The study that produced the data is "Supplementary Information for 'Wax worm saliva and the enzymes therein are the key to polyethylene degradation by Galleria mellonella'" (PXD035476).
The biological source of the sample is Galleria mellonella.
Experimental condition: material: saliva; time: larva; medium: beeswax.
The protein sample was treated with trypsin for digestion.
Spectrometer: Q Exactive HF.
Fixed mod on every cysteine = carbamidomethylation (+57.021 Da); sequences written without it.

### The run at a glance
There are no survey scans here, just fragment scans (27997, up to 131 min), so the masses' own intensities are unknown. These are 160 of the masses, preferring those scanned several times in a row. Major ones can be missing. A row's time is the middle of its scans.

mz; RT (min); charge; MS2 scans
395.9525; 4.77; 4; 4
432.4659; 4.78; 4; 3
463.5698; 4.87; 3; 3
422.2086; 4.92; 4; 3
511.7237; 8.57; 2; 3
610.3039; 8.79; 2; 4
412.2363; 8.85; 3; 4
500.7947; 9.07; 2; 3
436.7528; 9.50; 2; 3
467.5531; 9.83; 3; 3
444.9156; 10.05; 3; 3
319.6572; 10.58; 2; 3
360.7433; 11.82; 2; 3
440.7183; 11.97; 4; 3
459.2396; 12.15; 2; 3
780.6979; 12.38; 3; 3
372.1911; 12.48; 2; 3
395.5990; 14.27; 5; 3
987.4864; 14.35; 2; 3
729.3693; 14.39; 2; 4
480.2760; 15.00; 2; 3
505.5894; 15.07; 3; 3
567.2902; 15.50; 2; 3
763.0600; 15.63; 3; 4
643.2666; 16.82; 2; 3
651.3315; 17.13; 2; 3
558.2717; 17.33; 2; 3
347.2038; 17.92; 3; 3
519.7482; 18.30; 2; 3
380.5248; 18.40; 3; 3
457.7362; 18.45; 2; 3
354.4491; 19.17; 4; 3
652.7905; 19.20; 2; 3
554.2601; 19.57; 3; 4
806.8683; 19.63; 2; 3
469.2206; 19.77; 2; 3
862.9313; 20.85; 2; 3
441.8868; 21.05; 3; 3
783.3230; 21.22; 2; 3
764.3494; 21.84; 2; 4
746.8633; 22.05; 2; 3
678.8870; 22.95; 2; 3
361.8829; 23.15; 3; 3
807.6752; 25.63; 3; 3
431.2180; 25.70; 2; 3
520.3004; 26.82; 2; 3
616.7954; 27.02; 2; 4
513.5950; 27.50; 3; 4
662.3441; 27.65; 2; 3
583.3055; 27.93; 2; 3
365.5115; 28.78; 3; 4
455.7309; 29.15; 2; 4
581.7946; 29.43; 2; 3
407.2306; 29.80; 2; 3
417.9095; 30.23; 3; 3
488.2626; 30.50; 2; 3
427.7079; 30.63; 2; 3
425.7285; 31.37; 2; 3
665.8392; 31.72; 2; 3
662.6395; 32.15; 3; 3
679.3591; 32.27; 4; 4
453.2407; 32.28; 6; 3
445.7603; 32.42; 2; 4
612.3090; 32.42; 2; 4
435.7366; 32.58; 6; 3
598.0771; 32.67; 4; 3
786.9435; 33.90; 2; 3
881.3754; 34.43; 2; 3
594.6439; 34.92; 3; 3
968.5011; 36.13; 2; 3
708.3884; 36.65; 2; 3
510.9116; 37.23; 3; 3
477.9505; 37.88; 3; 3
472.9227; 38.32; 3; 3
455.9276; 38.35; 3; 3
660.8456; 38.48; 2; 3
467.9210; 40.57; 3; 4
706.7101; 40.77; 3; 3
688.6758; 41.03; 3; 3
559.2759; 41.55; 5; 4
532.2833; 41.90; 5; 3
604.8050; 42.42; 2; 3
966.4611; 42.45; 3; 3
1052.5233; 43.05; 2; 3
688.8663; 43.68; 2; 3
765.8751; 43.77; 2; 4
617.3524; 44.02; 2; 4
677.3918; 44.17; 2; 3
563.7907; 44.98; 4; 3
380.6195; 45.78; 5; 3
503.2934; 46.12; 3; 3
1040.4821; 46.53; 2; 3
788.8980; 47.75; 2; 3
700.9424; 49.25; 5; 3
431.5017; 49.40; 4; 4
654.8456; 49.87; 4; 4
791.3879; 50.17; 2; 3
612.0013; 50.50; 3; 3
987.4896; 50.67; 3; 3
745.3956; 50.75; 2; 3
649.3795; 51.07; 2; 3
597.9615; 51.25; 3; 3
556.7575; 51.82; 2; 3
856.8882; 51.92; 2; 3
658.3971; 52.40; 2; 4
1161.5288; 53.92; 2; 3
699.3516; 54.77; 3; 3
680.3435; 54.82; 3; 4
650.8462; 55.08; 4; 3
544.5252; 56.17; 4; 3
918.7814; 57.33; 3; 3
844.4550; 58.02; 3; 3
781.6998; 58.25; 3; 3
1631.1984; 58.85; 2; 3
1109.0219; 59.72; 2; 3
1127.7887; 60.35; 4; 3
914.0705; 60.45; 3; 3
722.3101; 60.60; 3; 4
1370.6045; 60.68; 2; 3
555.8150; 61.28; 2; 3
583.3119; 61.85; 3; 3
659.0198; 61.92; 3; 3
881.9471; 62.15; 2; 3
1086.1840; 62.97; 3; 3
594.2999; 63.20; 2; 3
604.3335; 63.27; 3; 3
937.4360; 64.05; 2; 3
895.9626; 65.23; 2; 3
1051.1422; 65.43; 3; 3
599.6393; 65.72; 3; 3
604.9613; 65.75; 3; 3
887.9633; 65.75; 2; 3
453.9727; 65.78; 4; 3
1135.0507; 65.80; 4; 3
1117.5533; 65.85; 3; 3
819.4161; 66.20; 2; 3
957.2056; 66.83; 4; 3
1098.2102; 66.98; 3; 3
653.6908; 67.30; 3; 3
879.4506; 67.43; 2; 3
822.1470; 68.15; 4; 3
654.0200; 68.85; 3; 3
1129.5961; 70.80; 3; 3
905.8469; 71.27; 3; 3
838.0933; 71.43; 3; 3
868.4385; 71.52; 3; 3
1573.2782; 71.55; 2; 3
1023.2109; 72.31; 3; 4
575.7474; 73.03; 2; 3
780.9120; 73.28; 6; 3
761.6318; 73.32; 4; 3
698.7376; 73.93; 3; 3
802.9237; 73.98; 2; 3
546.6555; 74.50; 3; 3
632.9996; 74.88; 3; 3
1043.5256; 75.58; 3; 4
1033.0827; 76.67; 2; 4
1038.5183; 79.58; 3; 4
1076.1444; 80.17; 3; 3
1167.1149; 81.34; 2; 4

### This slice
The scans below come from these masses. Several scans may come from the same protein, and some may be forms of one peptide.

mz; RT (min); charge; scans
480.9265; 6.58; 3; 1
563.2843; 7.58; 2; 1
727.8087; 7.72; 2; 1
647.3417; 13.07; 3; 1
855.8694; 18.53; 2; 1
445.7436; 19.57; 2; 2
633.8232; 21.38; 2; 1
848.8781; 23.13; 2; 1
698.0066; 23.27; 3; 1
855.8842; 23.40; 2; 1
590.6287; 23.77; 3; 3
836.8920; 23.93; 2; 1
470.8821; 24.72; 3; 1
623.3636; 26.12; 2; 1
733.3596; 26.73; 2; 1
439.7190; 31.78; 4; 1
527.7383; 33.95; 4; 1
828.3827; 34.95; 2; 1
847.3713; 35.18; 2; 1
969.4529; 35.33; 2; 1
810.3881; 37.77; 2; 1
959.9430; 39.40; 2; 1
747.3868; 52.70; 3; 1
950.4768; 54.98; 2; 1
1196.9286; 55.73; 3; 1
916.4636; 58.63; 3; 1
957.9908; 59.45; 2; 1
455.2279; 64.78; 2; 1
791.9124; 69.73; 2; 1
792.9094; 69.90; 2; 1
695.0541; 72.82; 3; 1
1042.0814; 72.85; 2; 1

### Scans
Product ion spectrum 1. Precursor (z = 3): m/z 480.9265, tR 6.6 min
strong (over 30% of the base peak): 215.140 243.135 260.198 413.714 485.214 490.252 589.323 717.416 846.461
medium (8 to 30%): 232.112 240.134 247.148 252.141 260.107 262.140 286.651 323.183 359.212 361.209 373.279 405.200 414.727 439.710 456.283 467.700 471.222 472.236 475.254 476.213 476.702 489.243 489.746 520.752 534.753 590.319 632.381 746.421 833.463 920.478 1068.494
Best match: HGKPTSSNCVILK
Match confidence: high
Close rivals: none close
Protein: LOW QUALITY PROTEIN: uncharacterized protein LOC113519879 (LOC113519879, A0ABM3MZ11)
What each peak is: b5-H2O++ at 252.141, y2+ at 260.198, b3+ at 323.183, y3+ at 373.279, b8++ at 405.200, prec-NH3+++ at 475.254, b9-H2O++ at 476.213, b9-NH3++ at 476.702, b9++ at 485.214, b10++ at 534.753, y5+ at 632.381, y6+ at 746.421, y7+ at 833.463, y8+ at 920.478, b10+ at 1068.494
Likely co-fragmented peptide: IEKVEVDK, 2+, precursor 480.27. Ions: b2+ at 243.135, y2+ at 262.140, y3+ at 361.209, y4+ at 490.252, y5+ at 589.323, y6+ at 717.416, y7+ at 846.461

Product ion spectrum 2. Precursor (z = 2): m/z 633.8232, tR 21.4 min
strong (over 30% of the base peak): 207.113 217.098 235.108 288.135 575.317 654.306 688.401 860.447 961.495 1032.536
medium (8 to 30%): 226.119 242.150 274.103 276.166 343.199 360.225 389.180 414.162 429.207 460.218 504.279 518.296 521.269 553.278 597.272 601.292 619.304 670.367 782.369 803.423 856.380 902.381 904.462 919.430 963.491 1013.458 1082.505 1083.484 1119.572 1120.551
Best match: FSATGDIGSANVK
Match confidence: high
Close rivals: none close
Protein: DNA sliding clamp PCNA (LOC113511622, A0A6J1WJZ2)
What each peak is: a2+ at 207.113, b2-H2O+ at 217.098, b2+ at 235.108, int(TGD) at 274.103, b3-H2O+ at 288.135, y3-NH3+ at 343.199, y3+ at 360.225, b4-H2O+ at 389.180, y5+ at 518.296, y6+ at 575.317, y7+ at 688.401, y8+ at 803.423, y9+ at 860.447, y10+ at 961.495, y11+ at 1032.536, y12+ at 1119.572

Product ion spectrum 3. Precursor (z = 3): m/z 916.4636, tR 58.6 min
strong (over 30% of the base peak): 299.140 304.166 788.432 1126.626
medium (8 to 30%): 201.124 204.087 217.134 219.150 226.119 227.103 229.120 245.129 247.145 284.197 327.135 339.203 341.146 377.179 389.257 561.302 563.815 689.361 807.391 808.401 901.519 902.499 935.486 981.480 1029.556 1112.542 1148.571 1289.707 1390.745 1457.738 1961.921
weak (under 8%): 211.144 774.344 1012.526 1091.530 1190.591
Best match: YYFDGKPINQETYPQLVQALSDR via the M+2 peak
Match confidence: fairly high
Close rivals: none close
Protein: Carboxylic ester hydrolase (LOC113514626, A0ABM3MP66)
What each peak is: int(LS) at 201.124, int(PI) at 211.144, int(PQ) at 226.119, a2+ at 299.140, b2+ at 327.135, int(PQL) at 339.203, y3+ at 377.179, y5+ at 561.302, y10++ at 563.815, y6+ at 689.361, b6+ at 774.344, y7+ at 788.432, y8+ at 901.519, y9+ at 1029.556, y10+ at 1126.626, y11+ at 1289.707, y12+ at 1390.745

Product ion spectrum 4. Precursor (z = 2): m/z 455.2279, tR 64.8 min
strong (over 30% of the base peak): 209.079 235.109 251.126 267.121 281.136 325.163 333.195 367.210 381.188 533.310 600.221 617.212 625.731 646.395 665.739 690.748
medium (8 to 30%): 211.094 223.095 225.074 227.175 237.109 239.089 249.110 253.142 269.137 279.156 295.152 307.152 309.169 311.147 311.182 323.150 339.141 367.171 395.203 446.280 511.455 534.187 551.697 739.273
Best match: unidentified

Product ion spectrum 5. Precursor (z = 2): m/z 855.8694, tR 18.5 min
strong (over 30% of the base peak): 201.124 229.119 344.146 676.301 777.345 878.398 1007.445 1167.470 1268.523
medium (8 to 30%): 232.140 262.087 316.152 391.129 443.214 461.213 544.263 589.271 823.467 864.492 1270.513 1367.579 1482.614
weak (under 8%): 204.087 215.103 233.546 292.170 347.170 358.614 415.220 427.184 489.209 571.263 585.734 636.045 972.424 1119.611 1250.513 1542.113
Best match: unknown

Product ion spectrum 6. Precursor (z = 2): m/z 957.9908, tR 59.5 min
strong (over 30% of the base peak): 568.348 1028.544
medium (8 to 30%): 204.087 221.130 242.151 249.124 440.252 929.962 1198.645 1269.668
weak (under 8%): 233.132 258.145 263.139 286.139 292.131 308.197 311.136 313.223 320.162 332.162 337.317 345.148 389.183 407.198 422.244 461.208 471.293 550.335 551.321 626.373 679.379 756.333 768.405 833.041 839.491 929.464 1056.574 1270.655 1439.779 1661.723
Best match: TFASFYGIPYAEPPINK
Match confidence: fairly high
Close rivals: none close
Protein: Carboxylic ester hydrolase (LOC113514626, A0ABM3MP66)
What each peak is: a2+ at 221.130, b2+ at 249.124, int(PPI) at 308.197, b3+ at 320.162, int(PYA) at 332.162, b4-H2O+ at 389.183, b4+ at 407.198, int(PPIN) at 422.244, y4+ at 471.293, y5-NH3+ at 551.321, y5+ at 568.348, y6-H2O+ at 679.379, b7-H2O+ at 756.333, y9+ at 1028.544, y11+ at 1198.645

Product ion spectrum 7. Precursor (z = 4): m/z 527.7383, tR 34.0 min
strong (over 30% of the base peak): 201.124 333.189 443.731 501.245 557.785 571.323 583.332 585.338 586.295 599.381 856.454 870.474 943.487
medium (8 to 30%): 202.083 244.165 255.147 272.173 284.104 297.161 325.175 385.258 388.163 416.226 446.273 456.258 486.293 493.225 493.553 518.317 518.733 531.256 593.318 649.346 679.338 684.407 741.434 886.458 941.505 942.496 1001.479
Best match: unknown

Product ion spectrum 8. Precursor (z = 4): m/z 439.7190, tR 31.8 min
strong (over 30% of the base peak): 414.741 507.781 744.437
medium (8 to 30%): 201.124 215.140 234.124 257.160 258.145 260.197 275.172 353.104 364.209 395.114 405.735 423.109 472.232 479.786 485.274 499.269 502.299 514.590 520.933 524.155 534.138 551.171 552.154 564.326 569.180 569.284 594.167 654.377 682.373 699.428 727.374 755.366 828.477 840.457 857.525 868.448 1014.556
Best match: NCHSEIWERPWLK via the M+1 peak
Match confidence: fairly high
Close rivals: none close
Protein: LOW QUALITY PROTEIN: uncharacterized protein LOC113519879 (LOC113519879, A0ABM3MZ11)
What each peak is: y2+ at 260.197, b3-NH3+ at 395.114, y6-H2O++ at 405.735, y6++ at 414.741, int(WER) at 472.232, y7-NH3++ at 499.269, y7++ at 507.781, y8++ at 564.326, int(WERP) at 569.284, y5+ at 699.428, y6+ at 828.477, y7+ at 1014.556

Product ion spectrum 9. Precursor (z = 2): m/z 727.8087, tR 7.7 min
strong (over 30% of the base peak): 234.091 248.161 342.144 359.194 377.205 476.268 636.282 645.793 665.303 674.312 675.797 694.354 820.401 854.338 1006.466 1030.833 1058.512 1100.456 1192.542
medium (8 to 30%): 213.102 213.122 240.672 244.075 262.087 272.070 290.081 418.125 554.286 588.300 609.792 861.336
Best match: CTGEGEALCTNNK via the M+1 peak
Match confidence: fairly high
Close rivals: none close
Protein: Protein psiR-like isoform X1 (LOC113511074, A0ABM3MY67)
What each peak is: a2+ at 234.091, b2-H2O+ at 244.075, b2+ at 262.087, y5+ at 636.282, y7+ at 820.401, y9+ at 1006.466, y11+ at 1192.542

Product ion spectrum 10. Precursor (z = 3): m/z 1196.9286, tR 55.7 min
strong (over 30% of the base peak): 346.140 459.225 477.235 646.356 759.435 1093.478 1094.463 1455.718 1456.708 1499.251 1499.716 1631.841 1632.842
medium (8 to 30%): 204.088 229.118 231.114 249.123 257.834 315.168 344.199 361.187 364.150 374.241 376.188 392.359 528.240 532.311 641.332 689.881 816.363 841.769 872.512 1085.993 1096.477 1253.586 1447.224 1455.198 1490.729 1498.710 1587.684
Best match: IDFTISPTTCQLDNYGKPTSTNCVILNSANIK via the M+3 peak
Match confidence: medium
Close rivals: IDFTISPTTCQLDN[+0.9840]YGKPTSTNCVILNSANIK via the M+2 peak (very low)
Deamidation and a 13C precursor both add about 1 Da.
Protein: LOW QUALITY PROTEIN: uncharacterized protein LOC113519879 (LOC113519879, A0ABM3MZ11)
What each peak is for the leading candidate: b2+ at 229.118, y6-NH3++ at 315.168, int(DFT-H2O) at 346.140, int(DFT) at 364.150, y3+ at 374.241, b3+ at 376.188, b4-H2O+ at 459.225, b4+ at 477.235, y5+ at 532.311, y6+ at 646.356, y7+ at 759.435, y8+ at 872.512, y26++ at 1455.198, y27++ at 1498.710, y15+ at 1631.841, y15+ 13C at 1632.842

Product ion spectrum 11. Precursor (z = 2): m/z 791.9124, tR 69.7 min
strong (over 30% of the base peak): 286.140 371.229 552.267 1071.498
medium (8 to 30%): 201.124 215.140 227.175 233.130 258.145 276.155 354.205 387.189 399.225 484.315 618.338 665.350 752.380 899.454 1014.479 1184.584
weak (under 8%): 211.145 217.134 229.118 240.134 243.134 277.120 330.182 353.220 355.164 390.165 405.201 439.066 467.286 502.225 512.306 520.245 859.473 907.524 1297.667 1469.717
Best match: IGDLLGDFSIFEEK
Match confidence: fairly high
Close rivals: none close
Protein: Adenylosuccinate synthetase (LOC113519627, A0A6J1WWK8)
What each peak is: int(SI) at 201.124, int(LL) at 227.175, int(DL) at 229.118, a3+ at 258.145, y2+ at 276.155, int(FE) at 277.120, b3+ at 286.140, a4+ at 371.229, y3-H2O+ at 387.189, b4+ at 399.225, y3+ at 405.201, a5+ at 484.315, b5+ at 512.306, y4+ at 552.267, y5+ at 665.350, y6+ at 752.380, y7+ at 899.454, y8+ at 1014.479, y9+ at 1071.498, y10+ at 1184.584, y11+ at 1297.667, y13+ at 1469.717

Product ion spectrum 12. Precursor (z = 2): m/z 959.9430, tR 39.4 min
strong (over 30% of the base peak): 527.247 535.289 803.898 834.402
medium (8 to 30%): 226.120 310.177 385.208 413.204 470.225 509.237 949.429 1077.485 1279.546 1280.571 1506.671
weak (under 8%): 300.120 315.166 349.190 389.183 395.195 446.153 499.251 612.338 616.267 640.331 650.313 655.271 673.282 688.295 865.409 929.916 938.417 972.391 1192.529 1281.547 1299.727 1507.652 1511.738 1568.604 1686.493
Best match: [-17.0265]-QSTLGGLSDQDPSDPQYK
Match confidence: high
Close rivals: none close
Protein: LOW QUALITY PROTEIN: uncharacterized protein LOC113519879 (LOC113519879, A0ABM3MZ11)
What each peak is: int(PQ) at 226.120, b3+ at 300.120, y2+ at 310.177, int(GGLS) at 315.166, a4+ at 385.208, int(PQY) at 389.183, b4-H2O+ at 395.195, b4+ at 413.204, int(SDQD) at 446.153, b5+ at 470.225, a6+ at 499.251, b6-H2O+ at 509.237, b6+ at 527.247, y4+ at 535.289, a7+ at 612.338, b7+ at 640.331, y5+ at 650.313, int(PSDPQY) at 688.295, y7+ at 834.402, y8+ at 949.429, y9+ at 1077.485, y11+ at 1279.546, y14+ at 1506.671

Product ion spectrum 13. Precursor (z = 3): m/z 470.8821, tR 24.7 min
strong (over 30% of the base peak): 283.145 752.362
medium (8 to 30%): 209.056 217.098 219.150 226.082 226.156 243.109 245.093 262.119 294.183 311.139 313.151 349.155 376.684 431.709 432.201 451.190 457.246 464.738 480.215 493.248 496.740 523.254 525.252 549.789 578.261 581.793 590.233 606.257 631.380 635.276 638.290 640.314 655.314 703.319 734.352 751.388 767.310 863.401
Best match: unknown

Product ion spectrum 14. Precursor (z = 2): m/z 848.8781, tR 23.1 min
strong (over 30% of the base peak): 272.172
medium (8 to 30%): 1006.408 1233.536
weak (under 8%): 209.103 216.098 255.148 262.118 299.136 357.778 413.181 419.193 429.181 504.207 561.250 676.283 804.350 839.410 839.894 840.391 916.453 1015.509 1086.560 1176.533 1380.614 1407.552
Best match: QSTFGGLSDQDSSDPR
Match confidence: high
Close rivals: none close
Protein: LOW QUALITY PROTEIN: uncharacterized protein LOC113519879 (LOC113519879, A0ABM3MZ11)
What each peak is: b2+ at 216.098, y2-NH3+ at 255.148, int(FGG) at 262.118, y2+ at 272.172, b3-H2O+ at 299.136, b5-NH3+ at 504.207, y7+ at 804.350, y9+ at 1006.408, y12+ at 1233.536, y13+ at 1380.614

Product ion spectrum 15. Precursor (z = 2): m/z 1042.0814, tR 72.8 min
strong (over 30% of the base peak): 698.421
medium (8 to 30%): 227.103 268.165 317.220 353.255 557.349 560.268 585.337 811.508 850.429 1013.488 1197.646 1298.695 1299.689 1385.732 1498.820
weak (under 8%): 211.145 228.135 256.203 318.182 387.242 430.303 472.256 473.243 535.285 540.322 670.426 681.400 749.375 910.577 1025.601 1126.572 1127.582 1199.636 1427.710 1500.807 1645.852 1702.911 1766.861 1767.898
Best match: LGPLGFLSTGDDVLPGNLGLK
Match confidence: high
Close rivals: none close
Protein: Carboxylic ester hydrolase (LOC113514626, A0ABM3MP66)
What each peak is: int(PL) at 211.145, int(NL) at 228.135, b3+ at 268.165, y3+ at 317.220, int(LGF) at 318.182, y4+ at 430.303, a6+ at 557.349, b6+ at 585.337, a7+ at 670.426, y7-NH3+ at 681.400, b7+ at 698.421, y8+ at 811.508, y9+ at 910.577, y10+ at 1025.601, y12+ at 1197.646, y13+ at 1298.695, y13+ 13C at 1299.689, b14+ at 1385.732, y15+ at 1498.820, y16+ at 1645.852, y17+ at 1702.911

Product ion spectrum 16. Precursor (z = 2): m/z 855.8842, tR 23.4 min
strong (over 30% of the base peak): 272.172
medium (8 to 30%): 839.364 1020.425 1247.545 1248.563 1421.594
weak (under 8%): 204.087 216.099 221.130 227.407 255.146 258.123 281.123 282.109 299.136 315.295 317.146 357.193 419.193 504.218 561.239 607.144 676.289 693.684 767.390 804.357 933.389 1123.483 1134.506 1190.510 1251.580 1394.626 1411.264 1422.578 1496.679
Best match: QSTFGGLSEQDSSDPR
Match confidence: high
Close rivals: none close
Protein: LOW QUALITY PROTEIN: uncharacterized protein LOC113519879 (LOC113519879, A0ABM3MZ11)
What each peak is: b2+ at 216.099, y2-NH3+ at 255.146, y2+ at 272.172, b3-H2O+ at 299.136, b3+ at 317.146, b5-NH3+ at 504.218, b6-NH3+ at 561.239, y6+ at 676.289, y7+ at 804.357, y8+ at 933.389, y9+ at 1020.425, y12+ at 1247.545, y13+ at 1394.626, b14-H2O+ at 1421.594, b14-NH3+ at 1422.578

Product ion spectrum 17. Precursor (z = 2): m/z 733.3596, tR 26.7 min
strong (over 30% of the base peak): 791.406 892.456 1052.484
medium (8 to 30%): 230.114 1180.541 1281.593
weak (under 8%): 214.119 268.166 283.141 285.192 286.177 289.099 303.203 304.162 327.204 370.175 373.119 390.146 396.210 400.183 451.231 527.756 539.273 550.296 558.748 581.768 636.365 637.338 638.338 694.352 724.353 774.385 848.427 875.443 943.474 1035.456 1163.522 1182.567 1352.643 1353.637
Best match: IATQCTPGSVFER
Match confidence: high
Close rivals: none close
Protein: Protein psiR-like isoform X1 (LOC113511074, A0ABM3MY67)
What each peak is: int(TQ) at 230.114, b3-H2O+ at 268.166, b3+ at 286.177, int(QC) at 289.099, y2+ at 304.162, int(TQC) at 390.146, y7++ at 396.210, y3+ at 451.231, y4+ at 550.296, y10-H2O++ at 581.768, y5+ at 637.338, y6+ at 694.352, prec-H2O++ at 724.353, y7-NH3+ at 774.385, y7+ at 791.406, y8+ at 892.456, y9-NH3+ at 1035.456, y9+ at 1052.484, y10-NH3+ at 1163.522, y10+ at 1180.541, y11+ at 1281.593, y12+ at 1352.643, y12+ 13C at 1353.637

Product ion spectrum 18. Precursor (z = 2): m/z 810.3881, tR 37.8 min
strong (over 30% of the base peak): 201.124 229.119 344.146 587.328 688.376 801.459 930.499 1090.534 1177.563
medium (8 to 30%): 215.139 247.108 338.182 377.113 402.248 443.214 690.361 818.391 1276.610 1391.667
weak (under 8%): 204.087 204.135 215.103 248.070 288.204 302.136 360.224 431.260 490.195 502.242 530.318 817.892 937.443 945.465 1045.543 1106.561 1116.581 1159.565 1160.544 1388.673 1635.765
Best match: DIDVSCEITGQNIR
Match confidence: high
Close rivals: none close
Protein: LOW QUALITY PROTEIN: uncharacterized protein LOC113519879 (LOC113519879, A0ABM3MZ11)
What each peak is: a2+ at 201.124, int(DV) at 215.103, int(IT) at 215.139, b2+ at 229.119, int(SC) at 248.070, y2+ at 288.204, int(DVS) at 302.136, b3+ at 344.146, int(SCE) at 377.113, y3+ at 402.248, b4+ at 443.214, int(SCEI) at 490.195, y5+ at 587.328, y6+ at 688.376, y7+ at 801.459, y8+ at 930.499, y9+ at 1090.534, y10-H2O+ at 1159.565, y10-NH3+ at 1160.544, y10+ at 1177.563, y12+ at 1391.667

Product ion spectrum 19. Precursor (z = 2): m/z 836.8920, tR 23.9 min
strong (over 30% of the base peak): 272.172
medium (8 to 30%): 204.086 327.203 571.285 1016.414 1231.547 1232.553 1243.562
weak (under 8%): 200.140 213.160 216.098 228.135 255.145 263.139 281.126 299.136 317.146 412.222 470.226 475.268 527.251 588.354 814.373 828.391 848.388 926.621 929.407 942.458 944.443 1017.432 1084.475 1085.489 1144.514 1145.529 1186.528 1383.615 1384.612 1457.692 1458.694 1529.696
Best match: QSTLGGLSDQDPSDPR
Match confidence: high
Close rivals: none close
Protein: LOW QUALITY PROTEIN: uncharacterized protein LOC113519879 (LOC113519879, A0ABM3MZ11)
What each peak is: b2+ at 216.098, int(LGG) at 228.135, y2-NH3+ at 255.145, y2+ at 272.172, b3-H2O+ at 299.136, b3+ at 317.146, b4-H2O+ at 412.222, b5-NH3+ at 470.226, b6-NH3+ at 527.251, y5+ at 571.285, y7+ at 814.373, prec-NH3++ at 828.391, y8+ at 929.407, y9+ at 1016.414, b11-H2O+ at 1084.475, b11-NH3+ at 1085.489, y11+ at 1186.528, y12+ at 1243.562, b14-H2O+ at 1383.615, b14-NH3+ at 1384.612, y14+ at 1457.692, y14+ 13C at 1458.694

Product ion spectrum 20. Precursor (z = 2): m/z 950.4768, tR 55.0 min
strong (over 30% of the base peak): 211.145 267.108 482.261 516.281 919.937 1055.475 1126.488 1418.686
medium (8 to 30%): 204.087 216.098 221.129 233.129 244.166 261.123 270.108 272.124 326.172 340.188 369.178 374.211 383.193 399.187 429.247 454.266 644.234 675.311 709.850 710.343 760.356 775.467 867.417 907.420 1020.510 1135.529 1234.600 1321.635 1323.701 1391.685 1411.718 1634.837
Best match: VGDPLPSVDLFEDSPANK
Match confidence: high
Close rivals: none close
Protein: Peroxiredoxin-5 (LOC113512654, A0A6J1WEZ6)
What each peak is: int(GDP) at 270.108, b3+ at 272.124, int(DPL) at 326.172, b4+ at 369.178, int(GDPL) at 383.193, int(PSVD) at 399.187, y4+ at 429.247, a5+ at 454.266, b5+ at 482.261, y5+ at 516.281, y13++ at 709.850, y7+ at 760.356, y8+ at 907.420, y9+ at 1020.510, y10+ at 1135.529, y11+ at 1234.600, y12+ at 1321.635, y13+ at 1418.686

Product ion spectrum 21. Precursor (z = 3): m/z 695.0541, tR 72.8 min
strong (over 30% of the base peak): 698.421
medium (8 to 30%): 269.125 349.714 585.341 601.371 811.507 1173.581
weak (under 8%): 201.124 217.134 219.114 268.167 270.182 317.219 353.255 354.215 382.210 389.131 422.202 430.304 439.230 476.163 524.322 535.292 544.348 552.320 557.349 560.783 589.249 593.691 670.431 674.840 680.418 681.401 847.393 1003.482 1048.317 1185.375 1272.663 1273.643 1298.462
Same neutral mass as scan 15, in a different charge state and at about the same time. Recurring here: that scan's b3+, b6+, b7+, y3+, y4+ and y8+.
Best match: LGPLGFLSTGDDVLPGNLGLK
Match confidence: high
Close rivals: none close
Protein: Carboxylic ester hydrolase (LOC113514626, A0ABM3MP66)
What each peak is: int(LS) at 201.124, b3+ at 268.167, int(PGN) at 269.125, y3+ at 317.219, y7++ at 349.714, int(LPGN) at 382.210, int(TGDD) at 389.131, y4+ at 430.304, int(PGNLG) at 439.230, y5+ at 544.348, int(PGNLGL) at 552.320, a6+ at 557.349, b6+ at 585.341, y6+ at 601.371, a7+ at 670.431, b7-H2O+ at 680.418, y7-NH3+ at 681.401, b7+ at 698.421, y8+ at 811.507, b12+ at 1173.581, b13+ at 1272.663

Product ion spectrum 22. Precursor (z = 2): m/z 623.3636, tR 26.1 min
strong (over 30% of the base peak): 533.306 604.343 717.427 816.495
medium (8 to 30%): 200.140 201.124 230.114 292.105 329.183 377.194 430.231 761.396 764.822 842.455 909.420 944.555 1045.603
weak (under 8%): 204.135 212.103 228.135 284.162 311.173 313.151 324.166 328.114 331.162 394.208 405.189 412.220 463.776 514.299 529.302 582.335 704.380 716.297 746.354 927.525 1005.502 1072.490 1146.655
Best match: VTTQVIAGSLTR
Match confidence: high
Close rivals: none close
Protein: LOW QUALITY PROTEIN: uncharacterized protein LOC113519879 (LOC113519879, A0ABM3MZ11)
What each peak is: int(QV-CO) at 200.140, b2+ at 201.124, int(TQ-H2O) at 212.103, int(QV) at 228.135, int(TQ) at 230.114, b3-H2O+ at 284.162, int(TQV-H2O) at 311.173, int(TTQ-H2O) at 313.151, int(TQV) at 329.183, int(TTQ) at 331.162, b4-H2O+ at 412.220, b4+ at 430.231, y9-H2O++ at 463.776, y10-H2O++ at 514.299, b5+ at 529.302, y5+ at 533.306, y6+ at 604.343, y7+ at 717.427, y8+ at 816.495, y9-NH3+ at 927.525, y9+ at 944.555, y10+ at 1045.603, y11+ at 1146.655

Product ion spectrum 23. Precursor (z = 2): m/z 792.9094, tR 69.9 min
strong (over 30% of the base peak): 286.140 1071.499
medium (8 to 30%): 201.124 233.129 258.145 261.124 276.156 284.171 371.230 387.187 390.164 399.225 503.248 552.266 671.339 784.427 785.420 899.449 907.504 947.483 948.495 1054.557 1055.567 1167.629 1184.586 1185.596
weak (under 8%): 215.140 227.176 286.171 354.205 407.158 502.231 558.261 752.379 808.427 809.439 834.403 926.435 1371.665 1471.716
Best match: IGDLLGDFSIFEEK via the M+2 peak
Match confidence: high
Close rivals: none close
Protein: Adenylosuccinate synthetase (LOC113519627, A0A6J1WWK8)
What each peak is: int(SI) at 201.124, int(LL) at 227.176, a3+ at 258.145, y2+ at 276.156, b3+ at 286.140, a4+ at 371.230, y3-H2O+ at 387.187, b4+ at 399.225, int(GDFS) at 407.158, y4+ at 552.266, y6+ at 752.379, y7+ at 899.449, y9+ at 1071.499, y10+ at 1184.586, y10+ 13C at 1185.596

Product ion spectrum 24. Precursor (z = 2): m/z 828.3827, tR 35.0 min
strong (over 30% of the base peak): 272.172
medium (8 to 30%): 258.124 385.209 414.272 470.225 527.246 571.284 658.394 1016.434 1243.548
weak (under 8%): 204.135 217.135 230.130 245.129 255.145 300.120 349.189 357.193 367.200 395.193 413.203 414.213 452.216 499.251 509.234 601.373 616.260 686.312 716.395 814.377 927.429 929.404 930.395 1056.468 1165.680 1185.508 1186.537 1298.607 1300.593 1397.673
Compared with scan 19, this peptide measures about 17.02 Da lighter. Recurring here: scan 19's y2+, y5+, y7+, y8+, y9+, y11+ and y12+. Moved by the same mass: scan 19's b3+ to 300.120.
Best match: [-17.0265]-QSTLGGLSDQDPSDPR
Match confidence: high
Close rivals: none close
Protein: LOW QUALITY PROTEIN: uncharacterized protein LOC113519879 (LOC113519879, A0ABM3MZ11)
What each peak is: y2-NH3+ at 255.145, y2+ at 272.172, b3+ at 300.120, a4+ at 385.209, b4-H2O+ at 395.193, b4+ at 413.203, b5-H2O+ at 452.216, b5+ at 470.225, a6+ at 499.251, b6-H2O+ at 509.234, b6+ at 527.246, y5+ at 571.284, y6+ at 686.312, y7+ at 814.377, y8+ at 929.404, y9+ at 1016.434, y11+ at 1186.537, y12+ at 1243.548

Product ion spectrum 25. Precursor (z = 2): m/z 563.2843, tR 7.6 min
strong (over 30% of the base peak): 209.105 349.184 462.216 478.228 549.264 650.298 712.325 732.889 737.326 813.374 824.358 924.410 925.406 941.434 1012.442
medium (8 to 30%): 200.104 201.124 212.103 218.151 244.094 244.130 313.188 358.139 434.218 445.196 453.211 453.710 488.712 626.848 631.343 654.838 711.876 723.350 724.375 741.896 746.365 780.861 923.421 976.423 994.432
Best match: LAQTYAESSR
Match confidence: high
Close rivals: none close
Protein: Carboxylic ester hydrolase (LOC113514626, A0ABM3MP66)
What each peak is: b3+ at 313.188, y3+ at 349.184, y8-H2O++ at 462.216, y4+ at 478.228, y5+ at 549.264, y6+ at 712.325, y7+ at 813.374, y8-H2O+ at 923.421, y8-NH3+ at 924.410, y8+ at 941.434
Likely co-fragmented peptide: ISTSSSECVR, 2+, precursor 563.26. Ions: b2+ at 201.124, y3+ at 434.218, y5+ at 650.298, y6+ at 737.326, y7+ at 824.358, y8+ at 925.406, y9+ at 1012.442

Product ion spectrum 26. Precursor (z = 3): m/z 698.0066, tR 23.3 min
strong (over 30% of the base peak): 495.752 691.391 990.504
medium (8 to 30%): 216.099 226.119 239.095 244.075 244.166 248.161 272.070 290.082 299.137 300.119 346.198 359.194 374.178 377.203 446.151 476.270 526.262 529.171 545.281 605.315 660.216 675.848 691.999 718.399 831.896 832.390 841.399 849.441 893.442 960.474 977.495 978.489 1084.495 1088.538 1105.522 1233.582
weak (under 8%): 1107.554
Best match: QSTLGGLSDQDPSDPQYKR
Match confidence: fairly high
Close rivals: none close
Protein: LOW QUALITY PROTEIN: uncharacterized protein LOC113519879 (LOC113519879, A0ABM3MZ11)
What each peak is: b2+ at 216.099, int(PQ) at 226.119, b3-H2O+ at 299.137, b3-NH3+ at 300.119, y5++ at 346.198, int(STLG) at 359.194, int(SDQD) at 446.151, y8++ at 495.752, b6-H2O+ at 526.262, y5+ at 691.391, prec-H2O+++ at 691.999, y15++ at 831.896, b9-H2O+ at 841.399, y7+ at 893.442, y8+ at 990.504, b11-H2O+ at 1084.495, y9+ at 1105.522, y10+ at 1233.582
Likely co-fragmented peptide: ECEQMLEVETK, 2+, precursor 698.31. Ions: y2+ at 248.161, b2+ at 290.082, y3+ at 377.203, y4+ at 476.270, y5+ at 605.315, y6+ at 718.399, y7+ at 849.441, y8+ at 977.495

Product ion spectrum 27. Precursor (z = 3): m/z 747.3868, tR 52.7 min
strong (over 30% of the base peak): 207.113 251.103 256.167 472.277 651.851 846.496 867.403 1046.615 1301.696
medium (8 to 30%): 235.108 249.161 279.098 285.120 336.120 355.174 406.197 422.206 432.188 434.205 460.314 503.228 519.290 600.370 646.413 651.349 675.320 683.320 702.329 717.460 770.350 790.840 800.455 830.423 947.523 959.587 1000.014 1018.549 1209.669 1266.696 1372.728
Best match: AIAYSGSAFAPWAFAEKPVEK
Match confidence: fairly high
Close rivals: none close
Protein: Carboxylic ester hydrolase (LOC113514626, A0ABM3MP66)
What each peak is: b3+ at 256.167, int(APW) at 355.174, y4+ at 472.277, y5+ at 600.370, y11++ at 651.349, y11++ 13C at 651.851, int(PWAFAE) at 702.329, y7+ at 800.455, y15-H2O++ at 830.423, y8+ at 947.523, y9+ at 1018.549, y11+ at 1301.696, y12+ at 1372.728

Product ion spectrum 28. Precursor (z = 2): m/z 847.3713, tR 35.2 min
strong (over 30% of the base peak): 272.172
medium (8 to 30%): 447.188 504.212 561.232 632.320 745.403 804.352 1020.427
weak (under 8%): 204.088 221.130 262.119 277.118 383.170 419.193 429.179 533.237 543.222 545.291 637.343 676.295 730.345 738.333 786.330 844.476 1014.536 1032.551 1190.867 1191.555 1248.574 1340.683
Against scan 16, this peptide measures about 17.03 Da lighter. The peaks in common include scan 16's y2+, y6+, y7+ and y9+.
Best match: [-17.0265]-QSTFGGLSEQDSSDPR
Match confidence: fairly high
Close rivals: none close
Protein: LOW QUALITY PROTEIN: uncharacterized protein LOC113519879 (LOC113519879, A0ABM3MZ11)
What each peak is: int(FGG) at 262.119, y2+ at 272.172, a4+ at 419.193, b4-H2O+ at 429.179, b4+ at 447.188, b5+ at 504.212, a6+ at 533.237, b6-H2O+ at 543.222, b6+ at 561.232, y6+ at 676.295, y7-H2O+ at 786.330, y7+ at 804.352, y9+ at 1020.427

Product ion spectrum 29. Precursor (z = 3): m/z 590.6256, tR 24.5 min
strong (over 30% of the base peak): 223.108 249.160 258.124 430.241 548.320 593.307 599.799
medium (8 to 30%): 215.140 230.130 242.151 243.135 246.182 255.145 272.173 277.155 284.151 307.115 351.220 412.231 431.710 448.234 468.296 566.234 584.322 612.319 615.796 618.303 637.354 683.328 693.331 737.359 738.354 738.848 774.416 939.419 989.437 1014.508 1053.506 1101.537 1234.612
Best match: YLQMSGSTQHYEVVK
Match confidence: fairly high
Close rivals: none close
Protein: LOW QUALITY PROTEIN: uncharacterized protein LOC113519879 (LOC113519879, A0ABM3MZ11)
What each peak is: y2+ at 246.182, a2+ at 249.160, b2+ at 277.155, y5+ at 637.354, y12++ at 683.328, y13-H2O++ at 738.354, y13-NH3++ at 738.848, y6+ at 774.416, y11+ at 1234.612

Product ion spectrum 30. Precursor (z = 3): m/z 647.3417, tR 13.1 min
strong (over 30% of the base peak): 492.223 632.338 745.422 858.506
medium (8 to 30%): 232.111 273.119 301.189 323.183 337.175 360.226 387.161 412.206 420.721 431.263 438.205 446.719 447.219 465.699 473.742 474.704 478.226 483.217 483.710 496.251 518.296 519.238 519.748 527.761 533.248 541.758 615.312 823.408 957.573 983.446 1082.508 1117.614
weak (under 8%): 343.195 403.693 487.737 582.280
Best match: no reliable match

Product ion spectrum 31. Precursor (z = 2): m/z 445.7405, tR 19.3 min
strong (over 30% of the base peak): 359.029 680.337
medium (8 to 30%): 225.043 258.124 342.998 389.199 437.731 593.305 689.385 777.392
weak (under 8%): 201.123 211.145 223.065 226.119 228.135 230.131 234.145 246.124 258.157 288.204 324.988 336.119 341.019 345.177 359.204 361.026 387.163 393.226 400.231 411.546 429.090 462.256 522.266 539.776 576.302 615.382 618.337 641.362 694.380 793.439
Best match: LPSAEFAR
Match confidence: high
Close rivals: none close
Protein: DNA sliding clamp PCNA (LOC113511622, A0A6J1WJZ2)
What each peak is: b2+ at 211.145, y7++ at 389.199, y3+ at 393.226, y4+ at 522.266, y5+ at 593.305, y6+ at 680.337, y7+ at 777.392

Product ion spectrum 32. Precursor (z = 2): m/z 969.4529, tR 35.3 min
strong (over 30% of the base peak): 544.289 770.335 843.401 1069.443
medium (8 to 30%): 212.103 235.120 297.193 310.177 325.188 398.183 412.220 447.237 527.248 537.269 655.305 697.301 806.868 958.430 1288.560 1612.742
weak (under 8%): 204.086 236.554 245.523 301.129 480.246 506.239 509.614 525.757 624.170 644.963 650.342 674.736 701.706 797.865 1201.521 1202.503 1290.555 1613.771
Best match: [-17.0265]-QTIPGGLSDQDPSDPHYK
Match confidence: high
Close rivals: none close
Protein: LOW QUALITY PROTEIN: uncharacterized protein LOC113519879 (LOC113519879, A0ABM3MZ11)
What each peak is: int(PGG) at 212.103, int(PH) at 235.120, int(HY) at 301.129, y2+ at 310.177, int(IPGG) at 325.188, int(PHY) at 398.183, int(PGGLS) at 412.220, y3+ at 447.237, b5+ at 480.246, int(PGGLSD) at 527.248, b6+ at 537.269, y4+ at 544.289, int(PSDPHY) at 697.301, y15-H2O++ at 797.865, y15++ at 806.868, y7+ at 843.401, y8+ at 958.430, y10+ at 1201.521, y11+ at 1288.560, y15+ at 1612.742

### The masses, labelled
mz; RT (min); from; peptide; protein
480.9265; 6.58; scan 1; HGKPTSSNCVILK; LOW QUALITY PROTEIN: uncharacterized protein LOC113519879 (A0ABM3MZ11)
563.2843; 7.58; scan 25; LAQTYAESSR; Carboxylic ester hydrolase (A0ABM3MP66)
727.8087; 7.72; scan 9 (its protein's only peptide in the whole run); CTGEGEALCTNNK via the M+1 peak; Protein psiR-like isoform X1 (A0ABM3MY67) (rests on one peptide)
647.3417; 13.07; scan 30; unassigned; -
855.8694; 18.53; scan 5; unassigned; -
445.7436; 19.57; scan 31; LPSAEFAR; DNA sliding clamp PCNA (A0A6J1WJZ2)
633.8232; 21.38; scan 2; FSATGDIGSANVK; DNA sliding clamp PCNA (A0A6J1WJZ2)
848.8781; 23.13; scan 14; QSTFGGLSDQDSSDPR; LOW QUALITY PROTEIN: uncharacterized protein LOC113519879 (A0ABM3MZ11)
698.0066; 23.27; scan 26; QSTLGGLSDQDPSDPQYKR; LOW QUALITY PROTEIN: uncharacterized protein LOC113519879 (A0ABM3MZ11)
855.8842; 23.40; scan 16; QSTFGGLSEQDSSDPR; LOW QUALITY PROTEIN: uncharacterized protein LOC113519879 (A0ABM3MZ11)
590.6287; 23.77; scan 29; YLQMSGSTQHYEVVK; LOW QUALITY PROTEIN: uncharacterized protein LOC113519879 (A0ABM3MZ11)
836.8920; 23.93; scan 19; QSTLGGLSDQDPSDPR; LOW QUALITY PROTEIN: uncharacterized protein LOC113519879 (A0ABM3MZ11)
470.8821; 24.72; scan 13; unassigned; -
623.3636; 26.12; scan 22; VTTQVIAGSLTR; LOW QUALITY PROTEIN: uncharacterized protein LOC113519879 (A0ABM3MZ11)
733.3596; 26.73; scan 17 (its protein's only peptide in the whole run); IATQCTPGSVFER; Protein psiR-like isoform X1 (A0ABM3MY67) (rests on one peptide)
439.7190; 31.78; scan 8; NCHSEIWERPWLK via the M+1 peak; LOW QUALITY PROTEIN: uncharacterized protein LOC113519879 (A0ABM3MZ11)
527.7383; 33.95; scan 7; unassigned; -
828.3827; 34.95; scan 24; [-17.0265]-QSTLGGLSDQDPSDPR; LOW QUALITY PROTEIN: uncharacterized protein LOC113519879 (A0ABM3MZ11)
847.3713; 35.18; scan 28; [-17.0265]-QSTFGGLSEQDSSDPR; LOW QUALITY PROTEIN: uncharacterized protein LOC113519879 (A0ABM3MZ11)
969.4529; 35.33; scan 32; [-17.0265]-QTIPGGLSDQDPSDPHYK; LOW QUALITY PROTEIN: uncharacterized protein LOC113519879 (A0ABM3MZ11)
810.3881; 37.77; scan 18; DIDVSCEITGQNIR; LOW QUALITY PROTEIN: uncharacterized protein LOC113519879 (A0ABM3MZ11)
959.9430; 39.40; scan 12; [-17.0265]-QSTLGGLSDQDPSDPQYK; LOW QUALITY PROTEIN: uncharacterized protein LOC113519879 (A0ABM3MZ11)
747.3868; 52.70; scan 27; AIAYSGSAFAPWAFAEKPVEK; Carboxylic ester hydrolase (A0ABM3MP66)
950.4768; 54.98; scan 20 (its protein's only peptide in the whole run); VGDPLPSVDLFEDSPANK; Peroxiredoxin-5 (A0A6J1WEZ6) (rests on one peptide)
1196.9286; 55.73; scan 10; IDFTISPTTCQLDNYGKPTSTNCVILNSANIK via the M+3 peak (uncertain); LOW QUALITY PROTEIN: uncharacterized protein LOC113519879 (A0ABM3MZ11)
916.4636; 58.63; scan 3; YYFDGKPINQETYPQLVQALSDR via the M+2 peak; Carboxylic ester hydrolase (A0ABM3MP66)
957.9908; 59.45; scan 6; TFASFYGIPYAEPPINK; Carboxylic ester hydrolase (A0ABM3MP66)
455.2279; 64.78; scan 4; unassigned; -
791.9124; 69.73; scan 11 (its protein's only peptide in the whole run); IGDLLGDFSIFEEK; Adenylosuccinate synthetase (A0A6J1WWK8) (rests on one peptide)
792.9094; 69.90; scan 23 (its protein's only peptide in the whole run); IGDLLGDFSIFEEK via the M+2 peak; Adenylosuccinate synthetase (A0A6J1WWK8) (rests on one peptide)
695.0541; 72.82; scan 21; LGPLGFLSTGDDVLPGNLGLK; Carboxylic ester hydrolase (A0ABM3MP66)
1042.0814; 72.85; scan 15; LGPLGFLSTGDDVLPGNLGLK; Carboxylic ester hydrolase (A0ABM3MP66)

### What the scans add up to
- Scans 1, 8, 10, 12, 14, 16, 18, 19, 22, 24, 26, 28, 29 and 32: 12 peptides of LOW QUALITY PROTEIN: uncharacterized protein LOC113519879 (LOC113519879, A0ABM3MZ11). These scans cover residues 1092-1107, 1240-1254, 1317-1330, 1405-1417, 1455-1470, 1576-1591, 1621-1632, 2116-2147, 2180-2197, 2422-2440 and 2874-2886 of its 3925 residues.
- Scans 2 and 31: 2 peptides of DNA sliding clamp PCNA (LOC113511622, A0A6J1WJZ2). These scans cover residues 139-146 and 169-181 of its 260 residues.
- Scans 3, 6, 15, 21, 25 and 27: 5 peptides of Carboxylic ester hydrolase (LOC113514626, A0ABM3MP66). These scans cover residues 43-59, 154-174, 225-245, 383-405 and 414-423 of its 550 residues.
- Scans 9 and 17: 2 peptides of Protein psiR-like isoform X1 (LOC113511074, A0ABM3MY67). These scans cover residues 436-448 and 455-467 of its 532 residues.